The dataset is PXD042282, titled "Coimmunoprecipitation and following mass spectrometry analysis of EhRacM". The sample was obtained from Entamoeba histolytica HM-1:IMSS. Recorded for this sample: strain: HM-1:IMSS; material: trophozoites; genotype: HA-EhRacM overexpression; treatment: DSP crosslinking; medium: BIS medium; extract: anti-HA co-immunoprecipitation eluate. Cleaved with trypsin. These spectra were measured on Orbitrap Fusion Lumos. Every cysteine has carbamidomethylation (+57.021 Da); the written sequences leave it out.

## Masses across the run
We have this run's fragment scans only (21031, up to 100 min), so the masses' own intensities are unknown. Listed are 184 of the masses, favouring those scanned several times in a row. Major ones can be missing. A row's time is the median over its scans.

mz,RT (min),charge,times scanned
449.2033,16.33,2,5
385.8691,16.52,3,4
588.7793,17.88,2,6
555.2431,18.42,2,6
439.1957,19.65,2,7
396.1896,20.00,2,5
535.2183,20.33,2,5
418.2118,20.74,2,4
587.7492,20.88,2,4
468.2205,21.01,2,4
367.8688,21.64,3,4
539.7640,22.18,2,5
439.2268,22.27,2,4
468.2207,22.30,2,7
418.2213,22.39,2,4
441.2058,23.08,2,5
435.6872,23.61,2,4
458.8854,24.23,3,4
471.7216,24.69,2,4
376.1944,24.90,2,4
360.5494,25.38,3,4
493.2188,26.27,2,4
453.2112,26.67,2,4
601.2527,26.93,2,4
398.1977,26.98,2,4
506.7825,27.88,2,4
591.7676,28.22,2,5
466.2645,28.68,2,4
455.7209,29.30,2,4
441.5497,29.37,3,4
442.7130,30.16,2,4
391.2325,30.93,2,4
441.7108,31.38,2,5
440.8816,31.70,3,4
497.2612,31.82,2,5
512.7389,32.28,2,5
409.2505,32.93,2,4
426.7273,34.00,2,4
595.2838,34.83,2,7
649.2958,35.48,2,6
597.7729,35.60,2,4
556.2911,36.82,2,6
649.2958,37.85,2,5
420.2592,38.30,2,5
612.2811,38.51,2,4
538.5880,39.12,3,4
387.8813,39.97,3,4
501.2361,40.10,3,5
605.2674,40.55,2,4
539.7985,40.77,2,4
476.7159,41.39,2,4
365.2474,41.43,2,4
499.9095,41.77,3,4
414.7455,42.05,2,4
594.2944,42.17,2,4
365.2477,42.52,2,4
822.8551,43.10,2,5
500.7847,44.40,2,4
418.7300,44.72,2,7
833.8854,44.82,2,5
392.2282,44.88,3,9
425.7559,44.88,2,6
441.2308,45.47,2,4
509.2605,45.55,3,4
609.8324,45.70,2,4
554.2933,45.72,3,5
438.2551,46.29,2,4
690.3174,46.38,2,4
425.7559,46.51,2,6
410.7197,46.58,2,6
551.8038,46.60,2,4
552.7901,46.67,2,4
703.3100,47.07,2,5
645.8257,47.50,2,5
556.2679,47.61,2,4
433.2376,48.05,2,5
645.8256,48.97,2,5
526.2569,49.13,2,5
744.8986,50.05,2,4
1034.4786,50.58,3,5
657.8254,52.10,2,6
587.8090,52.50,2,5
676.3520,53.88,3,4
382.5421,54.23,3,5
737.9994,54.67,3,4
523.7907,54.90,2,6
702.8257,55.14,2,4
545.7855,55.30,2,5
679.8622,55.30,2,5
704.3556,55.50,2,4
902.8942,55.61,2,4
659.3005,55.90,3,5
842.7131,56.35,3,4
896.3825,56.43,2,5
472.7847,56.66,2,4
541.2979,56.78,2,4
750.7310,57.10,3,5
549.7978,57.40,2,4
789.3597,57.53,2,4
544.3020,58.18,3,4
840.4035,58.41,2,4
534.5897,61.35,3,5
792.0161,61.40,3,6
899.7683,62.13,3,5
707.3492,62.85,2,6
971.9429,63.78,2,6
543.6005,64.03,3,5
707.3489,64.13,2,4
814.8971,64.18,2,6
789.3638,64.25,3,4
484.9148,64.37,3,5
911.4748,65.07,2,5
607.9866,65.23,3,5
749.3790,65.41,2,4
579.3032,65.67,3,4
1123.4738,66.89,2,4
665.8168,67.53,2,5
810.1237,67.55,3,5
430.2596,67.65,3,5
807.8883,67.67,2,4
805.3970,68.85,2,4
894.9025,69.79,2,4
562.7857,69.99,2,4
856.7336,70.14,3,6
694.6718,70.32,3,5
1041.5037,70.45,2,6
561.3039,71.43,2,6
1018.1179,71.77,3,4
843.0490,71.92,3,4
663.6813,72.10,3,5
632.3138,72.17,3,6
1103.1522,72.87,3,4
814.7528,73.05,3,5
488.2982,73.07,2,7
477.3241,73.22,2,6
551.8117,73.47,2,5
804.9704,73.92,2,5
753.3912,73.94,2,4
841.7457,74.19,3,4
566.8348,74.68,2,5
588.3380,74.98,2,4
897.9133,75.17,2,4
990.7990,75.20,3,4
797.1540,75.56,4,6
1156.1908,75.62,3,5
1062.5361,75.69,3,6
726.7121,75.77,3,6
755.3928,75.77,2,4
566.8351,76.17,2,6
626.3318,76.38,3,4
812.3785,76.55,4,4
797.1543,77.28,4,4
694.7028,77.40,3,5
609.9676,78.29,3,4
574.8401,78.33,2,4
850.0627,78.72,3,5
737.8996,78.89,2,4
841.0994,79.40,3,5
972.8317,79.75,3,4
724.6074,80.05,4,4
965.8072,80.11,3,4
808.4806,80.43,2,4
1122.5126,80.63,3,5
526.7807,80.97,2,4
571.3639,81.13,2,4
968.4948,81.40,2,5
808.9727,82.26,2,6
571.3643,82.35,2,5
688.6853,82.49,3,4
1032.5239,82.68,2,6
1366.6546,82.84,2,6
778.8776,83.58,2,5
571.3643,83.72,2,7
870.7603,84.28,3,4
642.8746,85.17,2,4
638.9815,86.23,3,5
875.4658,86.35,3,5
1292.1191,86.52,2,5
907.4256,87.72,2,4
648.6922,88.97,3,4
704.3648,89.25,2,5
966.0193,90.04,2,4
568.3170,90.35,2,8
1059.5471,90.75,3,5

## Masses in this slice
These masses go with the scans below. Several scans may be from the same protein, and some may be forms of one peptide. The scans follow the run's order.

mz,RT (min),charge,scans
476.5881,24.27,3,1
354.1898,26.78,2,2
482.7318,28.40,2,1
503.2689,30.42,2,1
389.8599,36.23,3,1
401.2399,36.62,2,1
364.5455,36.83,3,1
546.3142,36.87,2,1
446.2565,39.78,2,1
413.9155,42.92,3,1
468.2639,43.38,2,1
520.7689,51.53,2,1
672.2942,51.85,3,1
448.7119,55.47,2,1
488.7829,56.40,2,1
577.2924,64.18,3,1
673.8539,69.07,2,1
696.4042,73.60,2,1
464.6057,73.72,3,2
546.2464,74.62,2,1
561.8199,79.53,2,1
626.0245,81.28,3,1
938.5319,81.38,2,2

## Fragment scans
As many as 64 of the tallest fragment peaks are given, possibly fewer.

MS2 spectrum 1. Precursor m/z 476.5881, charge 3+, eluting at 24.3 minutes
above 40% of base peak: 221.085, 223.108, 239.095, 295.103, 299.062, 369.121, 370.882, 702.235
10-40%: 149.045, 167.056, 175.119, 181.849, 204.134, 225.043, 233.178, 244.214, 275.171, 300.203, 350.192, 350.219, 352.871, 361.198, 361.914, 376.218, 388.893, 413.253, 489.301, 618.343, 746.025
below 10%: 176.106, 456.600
Match: KHEVTSQELTAGK - 0.90
Source protein: Gelsolin repeat protein, putative (EHI_009570, C4LZ32)
Interpreted peaks: 204.134 -> y2, 275.171 -> y3, 376.218 -> y4, 489.301 -> y5, 618.343 -> y6

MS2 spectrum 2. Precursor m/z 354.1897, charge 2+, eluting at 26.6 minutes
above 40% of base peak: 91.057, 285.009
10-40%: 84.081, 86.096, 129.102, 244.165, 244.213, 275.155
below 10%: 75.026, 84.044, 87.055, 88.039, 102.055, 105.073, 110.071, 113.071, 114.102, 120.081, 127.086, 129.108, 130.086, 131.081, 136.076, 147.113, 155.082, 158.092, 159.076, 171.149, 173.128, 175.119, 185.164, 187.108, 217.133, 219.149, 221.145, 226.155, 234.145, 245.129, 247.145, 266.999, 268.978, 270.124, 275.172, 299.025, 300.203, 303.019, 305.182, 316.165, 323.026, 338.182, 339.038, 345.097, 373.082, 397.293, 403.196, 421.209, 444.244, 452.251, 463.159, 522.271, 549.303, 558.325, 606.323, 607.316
Match: TGPFASK - 0.99
Source protein: 60S ribosomal protein L14, putative (EHI_184470, C4M6S2)
Interpreted peaks: 84.081 -> imm. K-NH3, 120.081 -> imm. F, 129.102 -> y1-H2O, 130.086 -> y1-NH3, 131.081 -> a2, 147.113 -> y1, 159.076 -> b2, 234.145 -> y2, 275.155 -> y5++, 305.182 -> y3, 403.196 -> b4, 452.251 -> y4, 549.303 -> y5, 606.323 -> y6

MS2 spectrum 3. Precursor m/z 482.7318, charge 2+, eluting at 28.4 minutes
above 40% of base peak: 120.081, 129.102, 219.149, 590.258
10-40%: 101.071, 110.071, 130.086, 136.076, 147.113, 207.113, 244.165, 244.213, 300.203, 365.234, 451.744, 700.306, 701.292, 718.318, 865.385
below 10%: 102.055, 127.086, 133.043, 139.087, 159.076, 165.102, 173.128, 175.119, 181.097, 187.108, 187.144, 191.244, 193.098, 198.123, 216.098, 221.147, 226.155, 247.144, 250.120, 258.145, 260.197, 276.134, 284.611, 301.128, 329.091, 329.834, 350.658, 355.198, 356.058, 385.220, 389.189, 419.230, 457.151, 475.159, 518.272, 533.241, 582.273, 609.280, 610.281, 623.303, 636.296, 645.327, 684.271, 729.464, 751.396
Match: VFQGCEPK - 0.99
Source protein: Gelsolin repeat protein, putative (EHI_009570, C4LZ32)
Interpreted peaks: 101.071 -> imm. Q, 102.055 -> imm. E, 120.081 -> imm. F, 129.102 -> y1-H2O, 130.086 -> y1-NH3, 133.043 -> imm. C(cam), 147.113 -> y1, 219.149 -> a2, 226.155 -> y2-H2O, 244.165 -> y2, 247.144 -> b2, 276.134 -> internal-FQ, 350.658 -> y6-H2O++, 355.198 -> y3-H2O, 475.159 -> internal-QGCE, 533.241 -> y4, 590.258 -> y5, 700.306 -> y6-H2O, 701.292 -> y6-NH3, 718.318 -> y6, 865.385 -> y7

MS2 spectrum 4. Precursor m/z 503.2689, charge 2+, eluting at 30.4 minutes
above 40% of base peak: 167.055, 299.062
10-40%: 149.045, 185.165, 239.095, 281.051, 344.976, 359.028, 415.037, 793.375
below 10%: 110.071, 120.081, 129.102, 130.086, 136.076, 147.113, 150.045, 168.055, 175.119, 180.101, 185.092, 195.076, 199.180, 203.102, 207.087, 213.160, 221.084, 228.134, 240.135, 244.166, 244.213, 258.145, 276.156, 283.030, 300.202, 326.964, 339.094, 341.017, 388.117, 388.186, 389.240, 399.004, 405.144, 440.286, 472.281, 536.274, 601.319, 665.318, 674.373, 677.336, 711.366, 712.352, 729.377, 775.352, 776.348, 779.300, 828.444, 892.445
Match: IVQEM[+15.9949]IEK - 0.99
Source protein: Gelsolin repeat protein, putative (EHI_009570, C4LZ32)
Interpreted peaks: 129.102 -> y1-H2O, 130.086 -> y1-NH3, 147.113 -> y1, 185.165 -> a2, 213.160 -> b2, 258.145 -> y2-H2O, 276.156 -> y2, 388.186 -> y6-H2O++, 389.240 -> y3, 536.274 -> y4, 601.319 -> y5-CH4SO, 665.318 -> y5, 729.377 -> y6-CH4SO, 776.348 -> y6-NH3, 793.375 -> y6, 828.444 -> y7-CH4SO, 892.445 -> y7

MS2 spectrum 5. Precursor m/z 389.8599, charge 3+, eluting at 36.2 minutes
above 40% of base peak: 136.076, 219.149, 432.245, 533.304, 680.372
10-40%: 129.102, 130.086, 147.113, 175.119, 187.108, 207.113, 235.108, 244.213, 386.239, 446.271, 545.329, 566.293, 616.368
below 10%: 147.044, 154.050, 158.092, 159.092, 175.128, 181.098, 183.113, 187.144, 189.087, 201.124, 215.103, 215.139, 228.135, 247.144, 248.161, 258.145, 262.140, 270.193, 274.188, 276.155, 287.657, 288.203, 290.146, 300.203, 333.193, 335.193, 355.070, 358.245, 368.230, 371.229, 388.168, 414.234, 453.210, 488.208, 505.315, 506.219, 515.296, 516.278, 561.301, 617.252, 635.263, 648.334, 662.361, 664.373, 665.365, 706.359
Match: KGSIFEDTDR - 0.99
Source protein: Gelsolin repeat protein, putative (EHI_009570, C4LZ32)
Interpreted peaks: 158.092 -> y1-NH3, 175.119 -> y1, 258.145 -> internal-GSI, 290.146 -> y2, 358.245 -> a4, 368.230 -> b4-H2O, 386.239 -> b4, 488.208 -> y4-H2O, 505.315 -> a5, 506.219 -> y4, 515.296 -> b5-H2O, 516.278 -> b5-NH3, 533.304 -> b5, 617.252 -> y5-H2O, 635.263 -> y5

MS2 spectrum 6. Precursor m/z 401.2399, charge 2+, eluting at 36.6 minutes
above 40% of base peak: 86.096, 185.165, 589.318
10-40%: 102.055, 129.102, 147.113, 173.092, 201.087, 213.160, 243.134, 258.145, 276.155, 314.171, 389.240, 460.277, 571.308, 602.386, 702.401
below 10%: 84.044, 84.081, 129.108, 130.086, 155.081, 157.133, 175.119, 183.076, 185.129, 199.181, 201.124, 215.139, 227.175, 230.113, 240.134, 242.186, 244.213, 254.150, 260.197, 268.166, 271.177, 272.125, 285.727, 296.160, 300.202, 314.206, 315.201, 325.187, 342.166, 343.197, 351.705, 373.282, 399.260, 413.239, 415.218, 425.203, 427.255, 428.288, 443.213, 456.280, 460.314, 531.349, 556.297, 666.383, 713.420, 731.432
Match: VIEALEK - 0.99
Source protein: Gelsolin repeat protein, putative (EHI_009570, C4LZ32)
Interpreted peaks: 84.044 -> imm. E-H2O, 84.081 -> imm. K-NH3, 86.096 -> imm. L/I, 102.055 -> imm. E, 129.102 -> y1-H2O, 130.086 -> y1-NH3, 147.113 -> y1, 157.133 -> internal-AL-CO, 185.129 -> internal-AL, 185.165 -> a2, 213.160 -> b2, 215.139 -> internal-IE-CO, 243.134 -> internal-IE, 258.145 -> y2-H2O, 276.155 -> y2, 296.160 -> internal-IEA-H2O, 314.171 -> internal-IEA, 314.206 -> a3, 351.705 -> y6++, 389.240 -> y3, 413.239 -> b4, 427.255 -> internal-IEAL, 443.213 -> internal-EALE, 460.277 -> y4, 571.308 -> y5-H2O, 589.318 -> y5, 702.401 -> y6
Apparently also in the isolation window: AEAASILK, 2+, precursor 401.74. Ions: 201.087 -> b2, 260.197 -> y2, 272.125 -> b3, 373.282 -> y3, 460.314 -> y4, 531.349 -> y5, 602.386 -> y6, 731.432 -> y7

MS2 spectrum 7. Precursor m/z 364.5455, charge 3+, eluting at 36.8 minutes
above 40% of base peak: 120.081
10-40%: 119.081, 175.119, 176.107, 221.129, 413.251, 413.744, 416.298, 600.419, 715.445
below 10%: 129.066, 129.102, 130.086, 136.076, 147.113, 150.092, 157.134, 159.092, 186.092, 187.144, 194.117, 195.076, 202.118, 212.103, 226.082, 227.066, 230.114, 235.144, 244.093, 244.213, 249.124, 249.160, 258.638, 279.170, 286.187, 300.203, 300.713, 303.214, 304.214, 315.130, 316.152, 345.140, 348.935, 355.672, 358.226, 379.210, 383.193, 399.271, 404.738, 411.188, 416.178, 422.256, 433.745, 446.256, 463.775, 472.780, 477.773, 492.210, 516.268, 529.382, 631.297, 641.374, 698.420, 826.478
Match: FTQDAIIKR - 0.99
Source protein: 60S ribosomal protein L14, putative (EHI_184470, C4M6S2)
Interpreted peaks: 120.081 -> imm. F, 175.119 -> y1, 202.118 -> internal-TQ-CO, 212.103 -> internal-TQ-H2O, 221.129 -> a2, 230.114 -> internal-TQ, 244.093 -> internal-QD, 249.124 -> b2, 286.187 -> y2-NH3, 300.713 -> y5++, 303.214 -> y2, 315.130 -> internal-QDA, 345.140 -> internal-TQD, 358.226 -> y6++, 399.271 -> y3-NH3, 413.251 -> y7-H2O++, 413.744 -> y7-NH3++, 416.178 -> internal-TQDA, 416.298 -> y3, 422.256 -> y7++, 463.775 -> y8-H2O++, 472.780 -> y8++, 492.210 -> b4, 529.382 -> y4, 600.419 -> y5, 698.420 -> y6-NH3, 715.445 -> y6, 826.478 -> y7-NH3

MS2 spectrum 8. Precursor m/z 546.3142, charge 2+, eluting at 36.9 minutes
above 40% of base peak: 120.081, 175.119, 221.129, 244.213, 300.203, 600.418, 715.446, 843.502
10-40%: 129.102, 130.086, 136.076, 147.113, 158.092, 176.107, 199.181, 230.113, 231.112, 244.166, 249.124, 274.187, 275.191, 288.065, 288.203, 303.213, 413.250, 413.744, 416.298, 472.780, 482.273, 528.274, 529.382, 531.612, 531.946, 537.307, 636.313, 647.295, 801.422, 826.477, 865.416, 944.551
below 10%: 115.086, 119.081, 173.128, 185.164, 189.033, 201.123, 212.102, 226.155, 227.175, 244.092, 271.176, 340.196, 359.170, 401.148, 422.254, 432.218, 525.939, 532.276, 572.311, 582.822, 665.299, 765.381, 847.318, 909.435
The same neutral mass as scan 7, at another charge and at about the same time. The peaks in common include scan 7's y1, y2, y3, y4, y5, y6, y7++ and y8++.
Match: FTQDAIIKR - 0.99
Source protein: 60S ribosomal protein L14, putative (EHI_184470, C4M6S2)
Interpreted peaks: 120.081 -> imm. F, 158.092 -> y1-NH3, 175.119 -> y1, 199.181 -> internal-II-CO, 212.102 -> internal-TQ-H2O, 221.129 -> a2, 227.175 -> internal-II, 230.113 -> internal-TQ, 231.112 -> b2-H2O, 244.092 -> internal-QD, 249.124 -> b2, 303.213 -> y2, 359.170 -> b3-H2O, 413.250 -> y7-H2O++, 413.744 -> y7-NH3++, 416.298 -> y3, 422.254 -> y7++, 472.780 -> y8++, 529.382 -> y4, 537.307 -> prec-H2O++, 600.418 -> y5, 715.446 -> y6, 826.477 -> y7-NH3, 843.502 -> y7, 944.551 -> y8

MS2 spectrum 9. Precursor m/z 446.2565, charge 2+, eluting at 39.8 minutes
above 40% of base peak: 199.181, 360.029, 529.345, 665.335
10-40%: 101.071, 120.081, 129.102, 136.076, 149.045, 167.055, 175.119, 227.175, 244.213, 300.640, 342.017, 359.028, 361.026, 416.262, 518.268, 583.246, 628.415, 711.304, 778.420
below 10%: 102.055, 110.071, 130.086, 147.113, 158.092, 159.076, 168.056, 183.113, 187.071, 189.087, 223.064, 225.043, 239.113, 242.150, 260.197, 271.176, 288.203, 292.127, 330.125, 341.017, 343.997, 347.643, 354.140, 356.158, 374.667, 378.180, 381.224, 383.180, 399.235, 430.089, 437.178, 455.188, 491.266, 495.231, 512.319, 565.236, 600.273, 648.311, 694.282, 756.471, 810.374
Match: IIFSQQR - 0.98
Source protein: Gelsolin repeat protein, putative (EHI_009570, C4LZ32)
Interpreted peaks: 101.071 -> imm. Q, 120.081 -> imm. F, 158.092 -> y1-NH3, 175.119 -> y1, 199.181 -> a2, 227.175 -> b2, 518.268 -> y4, 648.311 -> y5-NH3, 665.335 -> y5, 778.420 -> y6
Apparently also in the isolation window: SEHTQQVLQLR, 3+, precursor 446.91. Ions: 288.203 -> y2, 354.140 -> b3, 416.262 -> y3, 455.188 -> b4, 529.345 -> y4, 583.246 -> b5, 628.415 -> y5, 711.304 -> b6, 756.471 -> y6, 810.374 -> b7

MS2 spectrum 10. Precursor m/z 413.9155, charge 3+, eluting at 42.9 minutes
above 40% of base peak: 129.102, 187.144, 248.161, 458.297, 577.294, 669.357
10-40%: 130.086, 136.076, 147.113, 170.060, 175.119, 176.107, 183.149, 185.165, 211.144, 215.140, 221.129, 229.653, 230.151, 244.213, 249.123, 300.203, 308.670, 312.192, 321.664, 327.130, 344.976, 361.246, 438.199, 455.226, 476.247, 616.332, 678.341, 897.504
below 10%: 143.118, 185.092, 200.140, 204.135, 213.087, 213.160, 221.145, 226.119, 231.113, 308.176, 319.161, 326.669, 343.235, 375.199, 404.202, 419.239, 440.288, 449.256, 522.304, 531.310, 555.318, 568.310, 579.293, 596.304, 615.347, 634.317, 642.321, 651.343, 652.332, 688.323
Match: TIKPDNIPLTK - 0.99
Source protein: Gelsolin repeat protein, putative (EHI_009570, C4LZ32)
Interpreted peaks: 129.102 -> y1-H2O, 130.086 -> y1-NH3, 147.113 -> y1, 187.144 -> a2, 215.140 -> b2, 229.653 -> y4++, 230.151 -> y2-H2O, 248.161 -> y2, 312.192 -> internal-PLT, 326.669 -> b6-NH3++, 327.130 -> internal-PDN, 343.235 -> b3, 361.246 -> y3, 440.288 -> b4, 449.256 -> y8++, 455.226 -> internal-KPDN, 458.297 -> y4, 555.318 -> b5, 651.343 -> b6-H2O, 652.332 -> b6-NH3, 669.357 -> b6, 897.504 -> y8

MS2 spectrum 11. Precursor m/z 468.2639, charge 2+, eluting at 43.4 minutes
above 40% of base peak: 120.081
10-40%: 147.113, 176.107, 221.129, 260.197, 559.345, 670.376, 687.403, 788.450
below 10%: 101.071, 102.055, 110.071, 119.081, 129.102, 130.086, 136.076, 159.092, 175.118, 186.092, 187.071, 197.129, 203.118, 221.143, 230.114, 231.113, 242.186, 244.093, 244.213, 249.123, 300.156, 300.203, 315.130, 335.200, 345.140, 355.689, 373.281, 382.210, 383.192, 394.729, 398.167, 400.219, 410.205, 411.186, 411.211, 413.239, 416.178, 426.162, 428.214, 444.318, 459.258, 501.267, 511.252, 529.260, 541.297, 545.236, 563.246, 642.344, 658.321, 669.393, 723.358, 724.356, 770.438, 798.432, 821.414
Compared with scan 8, the neutral mass is about 156.10 Da lighter. Shared peaks include scan 8's b2. Moved by the same mass: that scan's y2 to 147.113 (y1 here), y3 to 260.197 (y2 here), y4 to 373.281 (y3 here), y5 to 444.318 (y4 here), y6 to 559.345 (y5 here).
Match: FTQDAIIK - 0.99
Source protein: 60S ribosomal protein L14, putative (EHI_184470, C4M6S2)
Interpreted peaks: 101.071 -> imm. Q, 120.081 -> imm. F, 129.102 -> y1-H2O, 130.086 -> y1-NH3, 147.113 -> y1, 187.071 -> internal-DA, 221.129 -> a2, 230.114 -> internal-TQ, 231.113 -> b2-H2O, 242.186 -> y2-H2O, 244.093 -> internal-QD, 249.123 -> b2, 260.197 -> y2, 300.156 -> internal-DAI, 315.130 -> internal-QDA, 335.200 -> y6-H2O++, 345.140 -> internal-TQD, 373.281 -> y3, 394.729 -> y7++, 413.239 -> internal-DAII, 416.178 -> internal-TQDA, 428.214 -> internal-QDAI, 444.318 -> y4, 459.258 -> prec-H2O++, 545.236 -> b5-H2O, 559.345 -> y5, 563.246 -> b5, 658.321 -> b6-H2O, 669.393 -> y6-H2O, 670.376 -> y6-NH3, 687.403 -> y6, 770.438 -> y7-H2O, 788.450 -> y7

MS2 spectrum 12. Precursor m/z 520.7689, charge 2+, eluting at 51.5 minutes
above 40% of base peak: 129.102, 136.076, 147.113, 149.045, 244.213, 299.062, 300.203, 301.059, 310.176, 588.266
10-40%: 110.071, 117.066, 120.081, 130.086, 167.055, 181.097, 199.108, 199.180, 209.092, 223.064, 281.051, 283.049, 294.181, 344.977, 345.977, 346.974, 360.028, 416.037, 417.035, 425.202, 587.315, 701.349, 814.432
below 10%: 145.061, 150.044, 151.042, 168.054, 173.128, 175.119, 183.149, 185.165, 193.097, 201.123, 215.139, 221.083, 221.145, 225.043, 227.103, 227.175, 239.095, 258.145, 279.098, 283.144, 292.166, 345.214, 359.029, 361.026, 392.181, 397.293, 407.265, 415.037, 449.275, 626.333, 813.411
Match: EPIIYDYK - 0.99
Source protein: Gelsolin repeat protein, putative (EHI_009570, C4LZ32)
Interpreted peaks: 129.102 -> y1-H2O, 130.086 -> y1-NH3, 136.076 -> imm. Y, 147.113 -> y1, 199.108 -> a2, 209.092 -> b2-H2O, 227.103 -> b2, 292.166 -> y2-H2O, 310.176 -> y2, 392.181 -> internal-IYD, 425.202 -> y3, 588.266 -> y4, 701.349 -> y5, 814.432 -> y6

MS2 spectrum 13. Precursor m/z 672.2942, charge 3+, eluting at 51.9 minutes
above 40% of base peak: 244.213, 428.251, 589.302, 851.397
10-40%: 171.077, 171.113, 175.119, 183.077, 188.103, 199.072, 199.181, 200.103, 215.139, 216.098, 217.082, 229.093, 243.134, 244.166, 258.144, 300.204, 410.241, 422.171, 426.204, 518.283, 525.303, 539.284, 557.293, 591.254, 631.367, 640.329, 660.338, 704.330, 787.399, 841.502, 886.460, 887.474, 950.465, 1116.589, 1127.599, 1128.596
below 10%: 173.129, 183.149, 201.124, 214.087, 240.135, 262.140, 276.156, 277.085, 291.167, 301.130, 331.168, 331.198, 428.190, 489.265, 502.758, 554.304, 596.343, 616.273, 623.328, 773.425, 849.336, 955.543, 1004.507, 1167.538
Match: AQNNYEESEVFM[+15.9949]EPSPK - 0.99
Source protein: Gelsolin repeat protein, putative (EHI_009570, C4LZ32)
Interpreted peaks: 183.077 -> b2-NH3, 200.103 -> b2, 244.166 -> y2, 331.198 -> y3, 410.241 -> y4-H2O, 426.204 -> y7++, 428.190 -> b4, 428.251 -> y4, 539.284 -> y5-H2O, 557.293 -> y5, 591.254 -> b5, 640.329 -> y6-CH4SO, 704.330 -> y6, 787.399 -> y7-CH4SO, 849.336 -> b7, 851.397 -> y7, 950.465 -> y8
Apparently also in the isolation window: NTGDNPLIIEEK, 2+, precursor 671.85. Ions: 216.098 -> b2, 276.156 -> y2, 518.283 -> y4, 631.367 -> y5, 841.502 -> y7, 955.543 -> y8, 1127.599 -> y10

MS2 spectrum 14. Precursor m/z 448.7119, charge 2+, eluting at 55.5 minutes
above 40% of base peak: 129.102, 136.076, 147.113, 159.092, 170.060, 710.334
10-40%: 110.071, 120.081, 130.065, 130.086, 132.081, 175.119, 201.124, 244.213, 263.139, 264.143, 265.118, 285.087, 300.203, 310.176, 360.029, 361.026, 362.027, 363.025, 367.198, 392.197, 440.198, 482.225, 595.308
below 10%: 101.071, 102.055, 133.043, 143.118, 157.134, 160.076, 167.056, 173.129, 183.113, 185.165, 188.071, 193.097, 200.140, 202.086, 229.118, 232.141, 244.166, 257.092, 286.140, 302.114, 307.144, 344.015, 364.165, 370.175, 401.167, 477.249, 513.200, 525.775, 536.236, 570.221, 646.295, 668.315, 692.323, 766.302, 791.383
Match: WDIDGYK - 0.99
Source protein: Gelsolin repeat protein, putative (EHI_009570, C4LZ32)
Interpreted peaks: 129.102 -> y1-H2O, 130.086 -> y1-NH3, 136.076 -> imm. Y, 147.113 -> y1, 159.092 -> imm. W, 286.140 -> internal-IDG, 302.114 -> b2, 310.176 -> y2, 367.198 -> y3, 401.167 -> internal-DIDG, 440.198 -> prec-NH3++, 482.225 -> y4, 595.308 -> y5, 692.323 -> y6-H2O, 710.334 -> y6

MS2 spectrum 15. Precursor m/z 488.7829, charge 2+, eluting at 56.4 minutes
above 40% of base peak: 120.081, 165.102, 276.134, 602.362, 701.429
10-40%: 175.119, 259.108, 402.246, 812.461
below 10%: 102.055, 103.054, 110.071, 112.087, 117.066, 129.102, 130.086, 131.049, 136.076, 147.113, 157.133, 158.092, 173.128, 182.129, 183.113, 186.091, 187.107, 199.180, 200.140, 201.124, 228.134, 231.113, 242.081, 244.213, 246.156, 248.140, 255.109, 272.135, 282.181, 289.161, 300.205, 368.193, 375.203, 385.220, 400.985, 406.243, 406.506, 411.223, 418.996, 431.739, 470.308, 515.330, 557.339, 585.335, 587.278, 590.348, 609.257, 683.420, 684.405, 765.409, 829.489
Match: FQVSIINR - 0.99
Source protein: 60S ribosomal protein L14, putative (EHI_184470, C4M6S2)
Interpreted peaks: 112.087 -> imm. R-NH3, 120.081 -> imm. F, 158.092 -> y1-NH3, 173.128 -> internal-SI-CO, 175.119 -> y1, 183.113 -> internal-SI-H2O, 187.107 -> internal-VS, 200.140 -> internal-QV-CO, 201.124 -> internal-SI, 228.134 -> internal-QV, 248.140 -> a2, 259.108 -> b2-NH3, 272.135 -> y2-NH3, 276.134 -> b2, 289.161 -> y2, 375.203 -> b3, 385.220 -> y3-NH3, 402.246 -> y3, 406.243 -> y7-H2O++, 515.330 -> y4, 585.335 -> y5-NH3, 602.362 -> y5, 683.420 -> y6-H2O, 684.405 -> y6-NH3, 701.429 -> y6, 812.461 -> y7-NH3, 829.489 -> y7

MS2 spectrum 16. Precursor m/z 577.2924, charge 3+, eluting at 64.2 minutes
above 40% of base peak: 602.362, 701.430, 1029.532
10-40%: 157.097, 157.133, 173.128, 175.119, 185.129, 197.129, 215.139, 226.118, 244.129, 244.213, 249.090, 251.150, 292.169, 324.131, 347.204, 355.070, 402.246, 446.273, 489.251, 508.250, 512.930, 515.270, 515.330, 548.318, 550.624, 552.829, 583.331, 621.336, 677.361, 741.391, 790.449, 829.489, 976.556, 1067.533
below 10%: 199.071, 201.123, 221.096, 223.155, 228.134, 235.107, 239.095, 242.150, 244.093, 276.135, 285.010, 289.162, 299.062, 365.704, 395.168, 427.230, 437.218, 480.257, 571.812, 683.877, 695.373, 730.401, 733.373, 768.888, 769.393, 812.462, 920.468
Relative to scan 15, this peptide measures about 753.30 Da heavier. Shared peaks include scan 15's y1, y2, y3, y4, y5, y6 and y7.
Match: M[+15.9949]TDFDKFQVSIINR - 0.99
Source protein: 60S ribosomal protein L14, putative (EHI_184470, C4M6S2)
Interpreted peaks: 175.119 -> y1, 221.096 -> a2, 249.090 -> b2, 289.162 -> y2, 402.246 -> y3, 515.330 -> y4, 552.829 -> y9++, 602.362 -> y5, 683.877 -> y11++, 701.430 -> y6, 741.391 -> y12++, 812.462 -> y7-NH3, 829.489 -> y7, 976.556 -> y8

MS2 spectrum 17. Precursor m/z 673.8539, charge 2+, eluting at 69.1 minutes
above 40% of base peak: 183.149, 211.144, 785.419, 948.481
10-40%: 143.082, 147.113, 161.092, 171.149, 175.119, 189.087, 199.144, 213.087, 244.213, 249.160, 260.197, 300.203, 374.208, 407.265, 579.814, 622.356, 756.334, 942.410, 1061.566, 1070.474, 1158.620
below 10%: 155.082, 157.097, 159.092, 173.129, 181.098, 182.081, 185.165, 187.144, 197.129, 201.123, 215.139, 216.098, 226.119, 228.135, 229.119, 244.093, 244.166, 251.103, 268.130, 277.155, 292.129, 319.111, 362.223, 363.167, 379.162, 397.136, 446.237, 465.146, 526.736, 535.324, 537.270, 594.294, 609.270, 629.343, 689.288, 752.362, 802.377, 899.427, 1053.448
Match: STPLYYSQFLK - 0.99
Source protein: Gelsolin repeat protein, putative (EHI_009570, C4LZ32)
Interpreted peaks: 147.113 -> y1, 161.092 -> a2, 183.149 -> internal-PL-CO, 189.087 -> b2, 211.144 -> internal-PL, 216.098 -> internal-SQ, 249.160 -> internal-LY-CO, 251.103 -> internal-YS, 260.197 -> y2, 268.130 -> b3-H2O, 277.155 -> internal-LY, 363.167 -> internal-SQF, 374.208 -> internal-PLY, 379.162 -> internal-YSQ, 407.265 -> y3, 535.324 -> y4, 537.270 -> internal-PLYY, 579.814 -> y9++, 622.356 -> y5, 752.362 -> internal-PLYYSQ, 785.419 -> y6, 948.481 -> y7, 1061.566 -> y8, 1070.474 -> b9-NH3, 1158.620 -> y9

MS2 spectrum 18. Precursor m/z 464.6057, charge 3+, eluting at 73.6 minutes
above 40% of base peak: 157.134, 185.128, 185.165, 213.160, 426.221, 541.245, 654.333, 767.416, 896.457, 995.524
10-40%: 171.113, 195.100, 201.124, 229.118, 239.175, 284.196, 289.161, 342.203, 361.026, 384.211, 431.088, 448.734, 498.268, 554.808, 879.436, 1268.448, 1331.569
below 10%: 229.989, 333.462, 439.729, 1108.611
Match: LAVIVEILDHNR - 0.99
Source protein: 60S ribosomal protein L14, putative (EHI_184470, C4M6S2)
Interpreted peaks: 157.134 -> a2, 171.113 -> internal-AV, 185.128 -> b2, 185.165 -> internal-VI-CO, 201.124 -> internal-VE-CO, 213.160 -> internal-VI, 229.118 -> internal-VE, 284.196 -> b3, 289.161 -> y2, 342.203 -> internal-IVE, 384.211 -> y6++, 426.221 -> y3, 439.729 -> y7-H2O++, 448.734 -> y7++, 498.268 -> y8++, 541.245 -> y4, 554.808 -> y9++, 654.333 -> y5, 767.416 -> y6, 879.436 -> y7-NH3, 896.457 -> y7, 995.524 -> y8, 1108.611 -> y9

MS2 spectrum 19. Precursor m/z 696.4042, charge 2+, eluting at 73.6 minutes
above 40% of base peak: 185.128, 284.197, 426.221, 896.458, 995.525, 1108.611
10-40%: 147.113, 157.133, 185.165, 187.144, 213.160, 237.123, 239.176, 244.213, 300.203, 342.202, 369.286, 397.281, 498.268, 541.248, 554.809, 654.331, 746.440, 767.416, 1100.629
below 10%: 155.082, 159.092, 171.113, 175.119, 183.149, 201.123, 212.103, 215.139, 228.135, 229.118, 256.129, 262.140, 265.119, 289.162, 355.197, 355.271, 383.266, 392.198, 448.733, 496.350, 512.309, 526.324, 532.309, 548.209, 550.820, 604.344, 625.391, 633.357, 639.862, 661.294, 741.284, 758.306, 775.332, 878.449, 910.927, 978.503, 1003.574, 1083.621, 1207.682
The same neutral mass as scan 18, at another charge and at about the same time. The peaks in common include that scan's y5, y6, y7, y7++, y8, y8++, y9 and y9++.
Match: LAVIVEILDHNR - 0.99
Source protein: 60S ribosomal protein L14, putative (EHI_184470, C4M6S2)
Interpreted peaks: 157.133 -> a2, 171.113 -> internal-AV, 175.119 -> y1, 185.128 -> b2, 185.165 -> internal-VI-CO, 201.123 -> internal-VE-CO, 213.160 -> internal-VI, 229.118 -> internal-VE, 284.197 -> b3, 289.162 -> y2, 342.202 -> internal-IVE, 369.286 -> a4, 383.266 -> internal-AVIV, 397.281 -> b4, 426.221 -> y3, 448.733 -> y7++, 496.350 -> b5, 498.268 -> y8++, 541.248 -> y4, 554.809 -> y9++, 604.344 -> y10++, 625.391 -> b6, 639.862 -> y11++, 654.331 -> y5, 767.416 -> y6, 878.449 -> y7-H2O, 896.458 -> y7, 978.503 -> y8-NH3, 995.525 -> y8, 1108.611 -> y9, 1207.682 -> y10
Apparently also in the isolation window: DGNNFINPLPGTVITQGVTK, 3+, precursor 695.71. Ions: 147.113 -> y1, 532.309 -> y5, 548.209 -> b5, 633.357 -> y6, 661.294 -> b6, 746.440 -> y7, 775.332 -> b7, 1003.574 -> y10, 1100.629 -> y11

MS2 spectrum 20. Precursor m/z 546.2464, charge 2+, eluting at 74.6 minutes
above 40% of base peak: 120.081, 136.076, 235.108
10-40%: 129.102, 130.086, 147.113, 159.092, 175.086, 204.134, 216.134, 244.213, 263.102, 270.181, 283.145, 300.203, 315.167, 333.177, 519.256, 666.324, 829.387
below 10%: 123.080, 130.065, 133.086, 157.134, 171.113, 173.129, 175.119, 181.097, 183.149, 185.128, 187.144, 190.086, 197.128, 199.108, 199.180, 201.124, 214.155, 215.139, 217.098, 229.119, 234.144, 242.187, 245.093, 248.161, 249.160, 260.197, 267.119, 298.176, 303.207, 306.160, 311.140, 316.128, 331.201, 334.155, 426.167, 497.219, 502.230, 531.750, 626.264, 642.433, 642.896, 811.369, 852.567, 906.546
Match: DFYFWEGK - 0.99
Source protein: Gelsolin repeat protein, putative (EHI_009570, C4LZ32)
Interpreted peaks: 120.081 -> imm. F, 129.102 -> y1-H2O, 130.086 -> y1-NH3, 136.076 -> imm. Y, 147.113 -> y1, 159.092 -> imm. W, 204.134 -> y2, 235.108 -> a2, 245.093 -> b2-H2O, 263.102 -> b2, 283.145 -> internal-FY-CO, 306.160 -> internal-FW-CO, 311.140 -> internal-FY, 315.167 -> y3-H2O, 316.128 -> internal-WE, 333.177 -> y3, 334.155 -> internal-FW, 426.167 -> b3, 497.219 -> internal-YFW, 502.230 -> y4-NH3, 519.256 -> y4, 626.264 -> internal-YFWE, 666.324 -> y5, 811.369 -> y6-H2O, 829.387 -> y6

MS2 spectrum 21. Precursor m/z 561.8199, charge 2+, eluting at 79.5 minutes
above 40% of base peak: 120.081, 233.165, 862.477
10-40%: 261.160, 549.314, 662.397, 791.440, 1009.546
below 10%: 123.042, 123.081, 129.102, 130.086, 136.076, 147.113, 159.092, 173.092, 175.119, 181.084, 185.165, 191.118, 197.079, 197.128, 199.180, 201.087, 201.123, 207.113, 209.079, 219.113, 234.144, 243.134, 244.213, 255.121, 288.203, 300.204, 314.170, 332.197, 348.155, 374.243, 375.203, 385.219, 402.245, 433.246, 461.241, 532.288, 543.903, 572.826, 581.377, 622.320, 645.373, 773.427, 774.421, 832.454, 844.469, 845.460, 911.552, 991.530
Match: IFAELFNLR - 0.99
Source protein: Gelsolin repeat protein, putative (EHI_009570, C4LZ32)
Interpreted peaks: 120.081 -> imm. F, 173.092 -> internal-AE-CO, 175.119 -> y1, 191.118 -> internal-FA-CO, 201.087 -> internal-AE, 219.113 -> internal-FA, 233.165 -> a2, 243.134 -> internal-EL, 261.160 -> b2, 288.203 -> y2, 314.170 -> internal-AEL, 332.197 -> b3, 348.155 -> internal-FAE, 375.203 -> internal-LFN, 385.219 -> y3-NH3, 402.245 -> y3, 433.246 -> a4, 461.241 -> b4, 532.288 -> y4-NH3, 549.314 -> y4, 645.373 -> y5-NH3, 662.397 -> y5, 773.427 -> y6-H2O, 774.421 -> y6-NH3, 791.440 -> y6, 844.469 -> y7-H2O, 862.477 -> y7, 991.530 -> y8-H2O, 1009.546 -> y8

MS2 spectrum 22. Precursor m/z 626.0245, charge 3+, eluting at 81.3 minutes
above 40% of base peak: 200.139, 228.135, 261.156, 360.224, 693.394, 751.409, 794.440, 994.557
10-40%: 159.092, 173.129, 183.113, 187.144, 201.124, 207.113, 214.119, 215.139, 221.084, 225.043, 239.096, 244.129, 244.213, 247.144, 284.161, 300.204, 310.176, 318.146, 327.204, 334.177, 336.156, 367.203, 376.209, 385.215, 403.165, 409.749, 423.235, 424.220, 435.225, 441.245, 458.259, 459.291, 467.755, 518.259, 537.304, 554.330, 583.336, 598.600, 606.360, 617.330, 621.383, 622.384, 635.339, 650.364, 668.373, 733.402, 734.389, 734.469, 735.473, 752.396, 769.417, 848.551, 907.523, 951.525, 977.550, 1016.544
Match: QVVNLNTISLTSFVVNK - 0.99
Source protein: 60S ribosomal protein L14, putative (EHI_184470, C4M6S2)
Interpreted peaks: 173.129 -> internal-IS-CO, 183.113 -> internal-IS-H2O, 187.144 -> internal-TI-CO, 200.139 -> a2, 201.124 -> internal-IS, 214.119 -> internal-VN, 215.139 -> internal-TI, 228.135 -> b2, 244.129 -> y2-NH3, 247.144 -> internal-FV, 261.156 -> y2, 310.176 -> b3-NH3, 318.146 -> internal-TSF-H2O, 327.204 -> b3, 334.177 -> internal-SFV, 336.156 -> internal-TSF, 360.224 -> y3, 423.235 -> b4-H2O, 424.220 -> b4-NH3, 435.225 -> internal-TSFV, 441.245 -> b4, 459.291 -> y4, 537.304 -> b5-NH3, 554.330 -> b5, 583.336 -> y16+++, 606.360 -> y5, 650.364 -> b6-H2O, 668.373 -> b6, 693.394 -> y6, 751.409 -> b7-H2O, 752.396 -> b7-NH3, 769.417 -> b7, 794.440 -> y7, 907.523 -> y8, 951.525 -> b9-H2O, 994.557 -> y9

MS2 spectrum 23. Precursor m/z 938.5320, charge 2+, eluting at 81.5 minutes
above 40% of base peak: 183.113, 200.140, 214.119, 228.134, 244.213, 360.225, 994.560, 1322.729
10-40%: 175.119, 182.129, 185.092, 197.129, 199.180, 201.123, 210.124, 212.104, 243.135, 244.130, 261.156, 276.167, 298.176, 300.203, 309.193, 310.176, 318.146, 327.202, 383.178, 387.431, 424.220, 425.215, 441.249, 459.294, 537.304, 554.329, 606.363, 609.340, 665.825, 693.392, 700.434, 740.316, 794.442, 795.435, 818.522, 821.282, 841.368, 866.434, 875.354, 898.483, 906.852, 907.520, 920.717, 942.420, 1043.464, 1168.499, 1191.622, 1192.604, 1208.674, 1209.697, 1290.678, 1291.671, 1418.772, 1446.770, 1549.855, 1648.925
Same neutral mass as scan 22, at another charge and at about the same time. Recurring here: that scan's y2, y3, y4, y5, y6, y7, y8 and y9.
Match: QVVNLNTISLTSFVVNK - 0.99
Source protein: 60S ribosomal protein L14, putative (EHI_184470, C4M6S2)
Interpreted peaks: 183.113 -> internal-IS-H2O, 200.140 -> a2, 201.123 -> internal-IS, 210.124 -> b2-H2O, 214.119 -> internal-VN, 228.134 -> b2, 244.130 -> y2-NH3, 261.156 -> y2, 309.193 -> b3-H2O, 310.176 -> b3-NH3, 327.202 -> b3, 360.225 -> y3, 424.220 -> b4-NH3, 441.249 -> b4, 459.294 -> y4, 537.304 -> b5-NH3, 554.329 -> b5, 606.363 -> y5, 693.392 -> y6, 794.442 -> y7, 907.520 -> y8, 994.560 -> y9, 1208.674 -> y11, 1322.729 -> y12, 1418.772 -> y13-NH3, 1549.855 -> y14, 1648.925 -> y15

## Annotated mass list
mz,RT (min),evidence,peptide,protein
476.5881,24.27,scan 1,KHEVTSQELTAGK,"Gelsolin repeat protein, putative (C4LZ32)"
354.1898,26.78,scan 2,TGPFASK,"60S ribosomal protein L14, putative (C4M6S2)"
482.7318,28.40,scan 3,VFQGCEPK,"Gelsolin repeat protein, putative (C4LZ32)"
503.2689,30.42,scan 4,IVQEM[+15.9949]IEK,"Gelsolin repeat protein, putative (C4LZ32)"
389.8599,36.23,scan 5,KGSIFEDTDR,"Gelsolin repeat protein, putative (C4LZ32)"
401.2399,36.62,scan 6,VIEALEK,"Gelsolin repeat protein, putative (C4LZ32)"
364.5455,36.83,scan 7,FTQDAIIKR,"60S ribosomal protein L14, putative (C4M6S2)"
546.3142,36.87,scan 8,FTQDAIIKR,"60S ribosomal protein L14, putative (C4M6S2)"
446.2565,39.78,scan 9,IIFSQQR,"Gelsolin repeat protein, putative (C4LZ32)"
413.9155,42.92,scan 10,TIKPDNIPLTK,"Gelsolin repeat protein, putative (C4LZ32)"
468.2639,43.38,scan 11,FTQDAIIK,"60S ribosomal protein L14, putative (C4M6S2)"
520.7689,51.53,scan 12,EPIIYDYK,"Gelsolin repeat protein, putative (C4LZ32)"
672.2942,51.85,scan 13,AQNNYEESEVFM[+15.9949]EPSPK,"Gelsolin repeat protein, putative (C4LZ32)"
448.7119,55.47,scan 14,WDIDGYK,"Gelsolin repeat protein, putative (C4LZ32)"
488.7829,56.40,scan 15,FQVSIINR,"60S ribosomal protein L14, putative (C4M6S2)"
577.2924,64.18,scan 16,M[+15.9949]TDFDKFQVSIINR,"60S ribosomal protein L14, putative (C4M6S2)"
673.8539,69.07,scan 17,STPLYYSQFLK,"Gelsolin repeat protein, putative (C4LZ32)"
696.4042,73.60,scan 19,LAVIVEILDHNR,"60S ribosomal protein L14, putative (C4M6S2)"
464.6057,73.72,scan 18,LAVIVEILDHNR,"60S ribosomal protein L14, putative (C4M6S2)"
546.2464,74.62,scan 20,DFYFWEGK,"Gelsolin repeat protein, putative (C4LZ32)"
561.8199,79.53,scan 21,IFAELFNLR,"Gelsolin repeat protein, putative (C4LZ32)"
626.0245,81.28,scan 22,QVVNLNTISLTSFVVNK,"60S ribosomal protein L14, putative (C4M6S2)"
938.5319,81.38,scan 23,QVVNLNTISLTSFVVNK,"60S ribosomal protein L14, putative (C4M6S2)"

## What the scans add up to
- Scans 1, 3, 4, 5, 6, 9, 10, 12, 13, 14, 17, 20 and 21: 13 peptides of Gelsolin repeat protein, putative (EHI_009570, C4LZ32). These scans cover residues 78-90, 92-98, 133-140, 143-152, 374-390, 443-453, 611-625, 710-717, 719-729 and 760-783 of its 1416 residues.
- Scans 2, 7, 8, 11, 15, 16, 18, 19, 22 and 23: 7 peptides of 60S ribosomal protein L14, putative (EHI_184470, C4M6S2). These scans cover residues 17-35, 50-66, 80-88 and 107-120 of its 135 residues.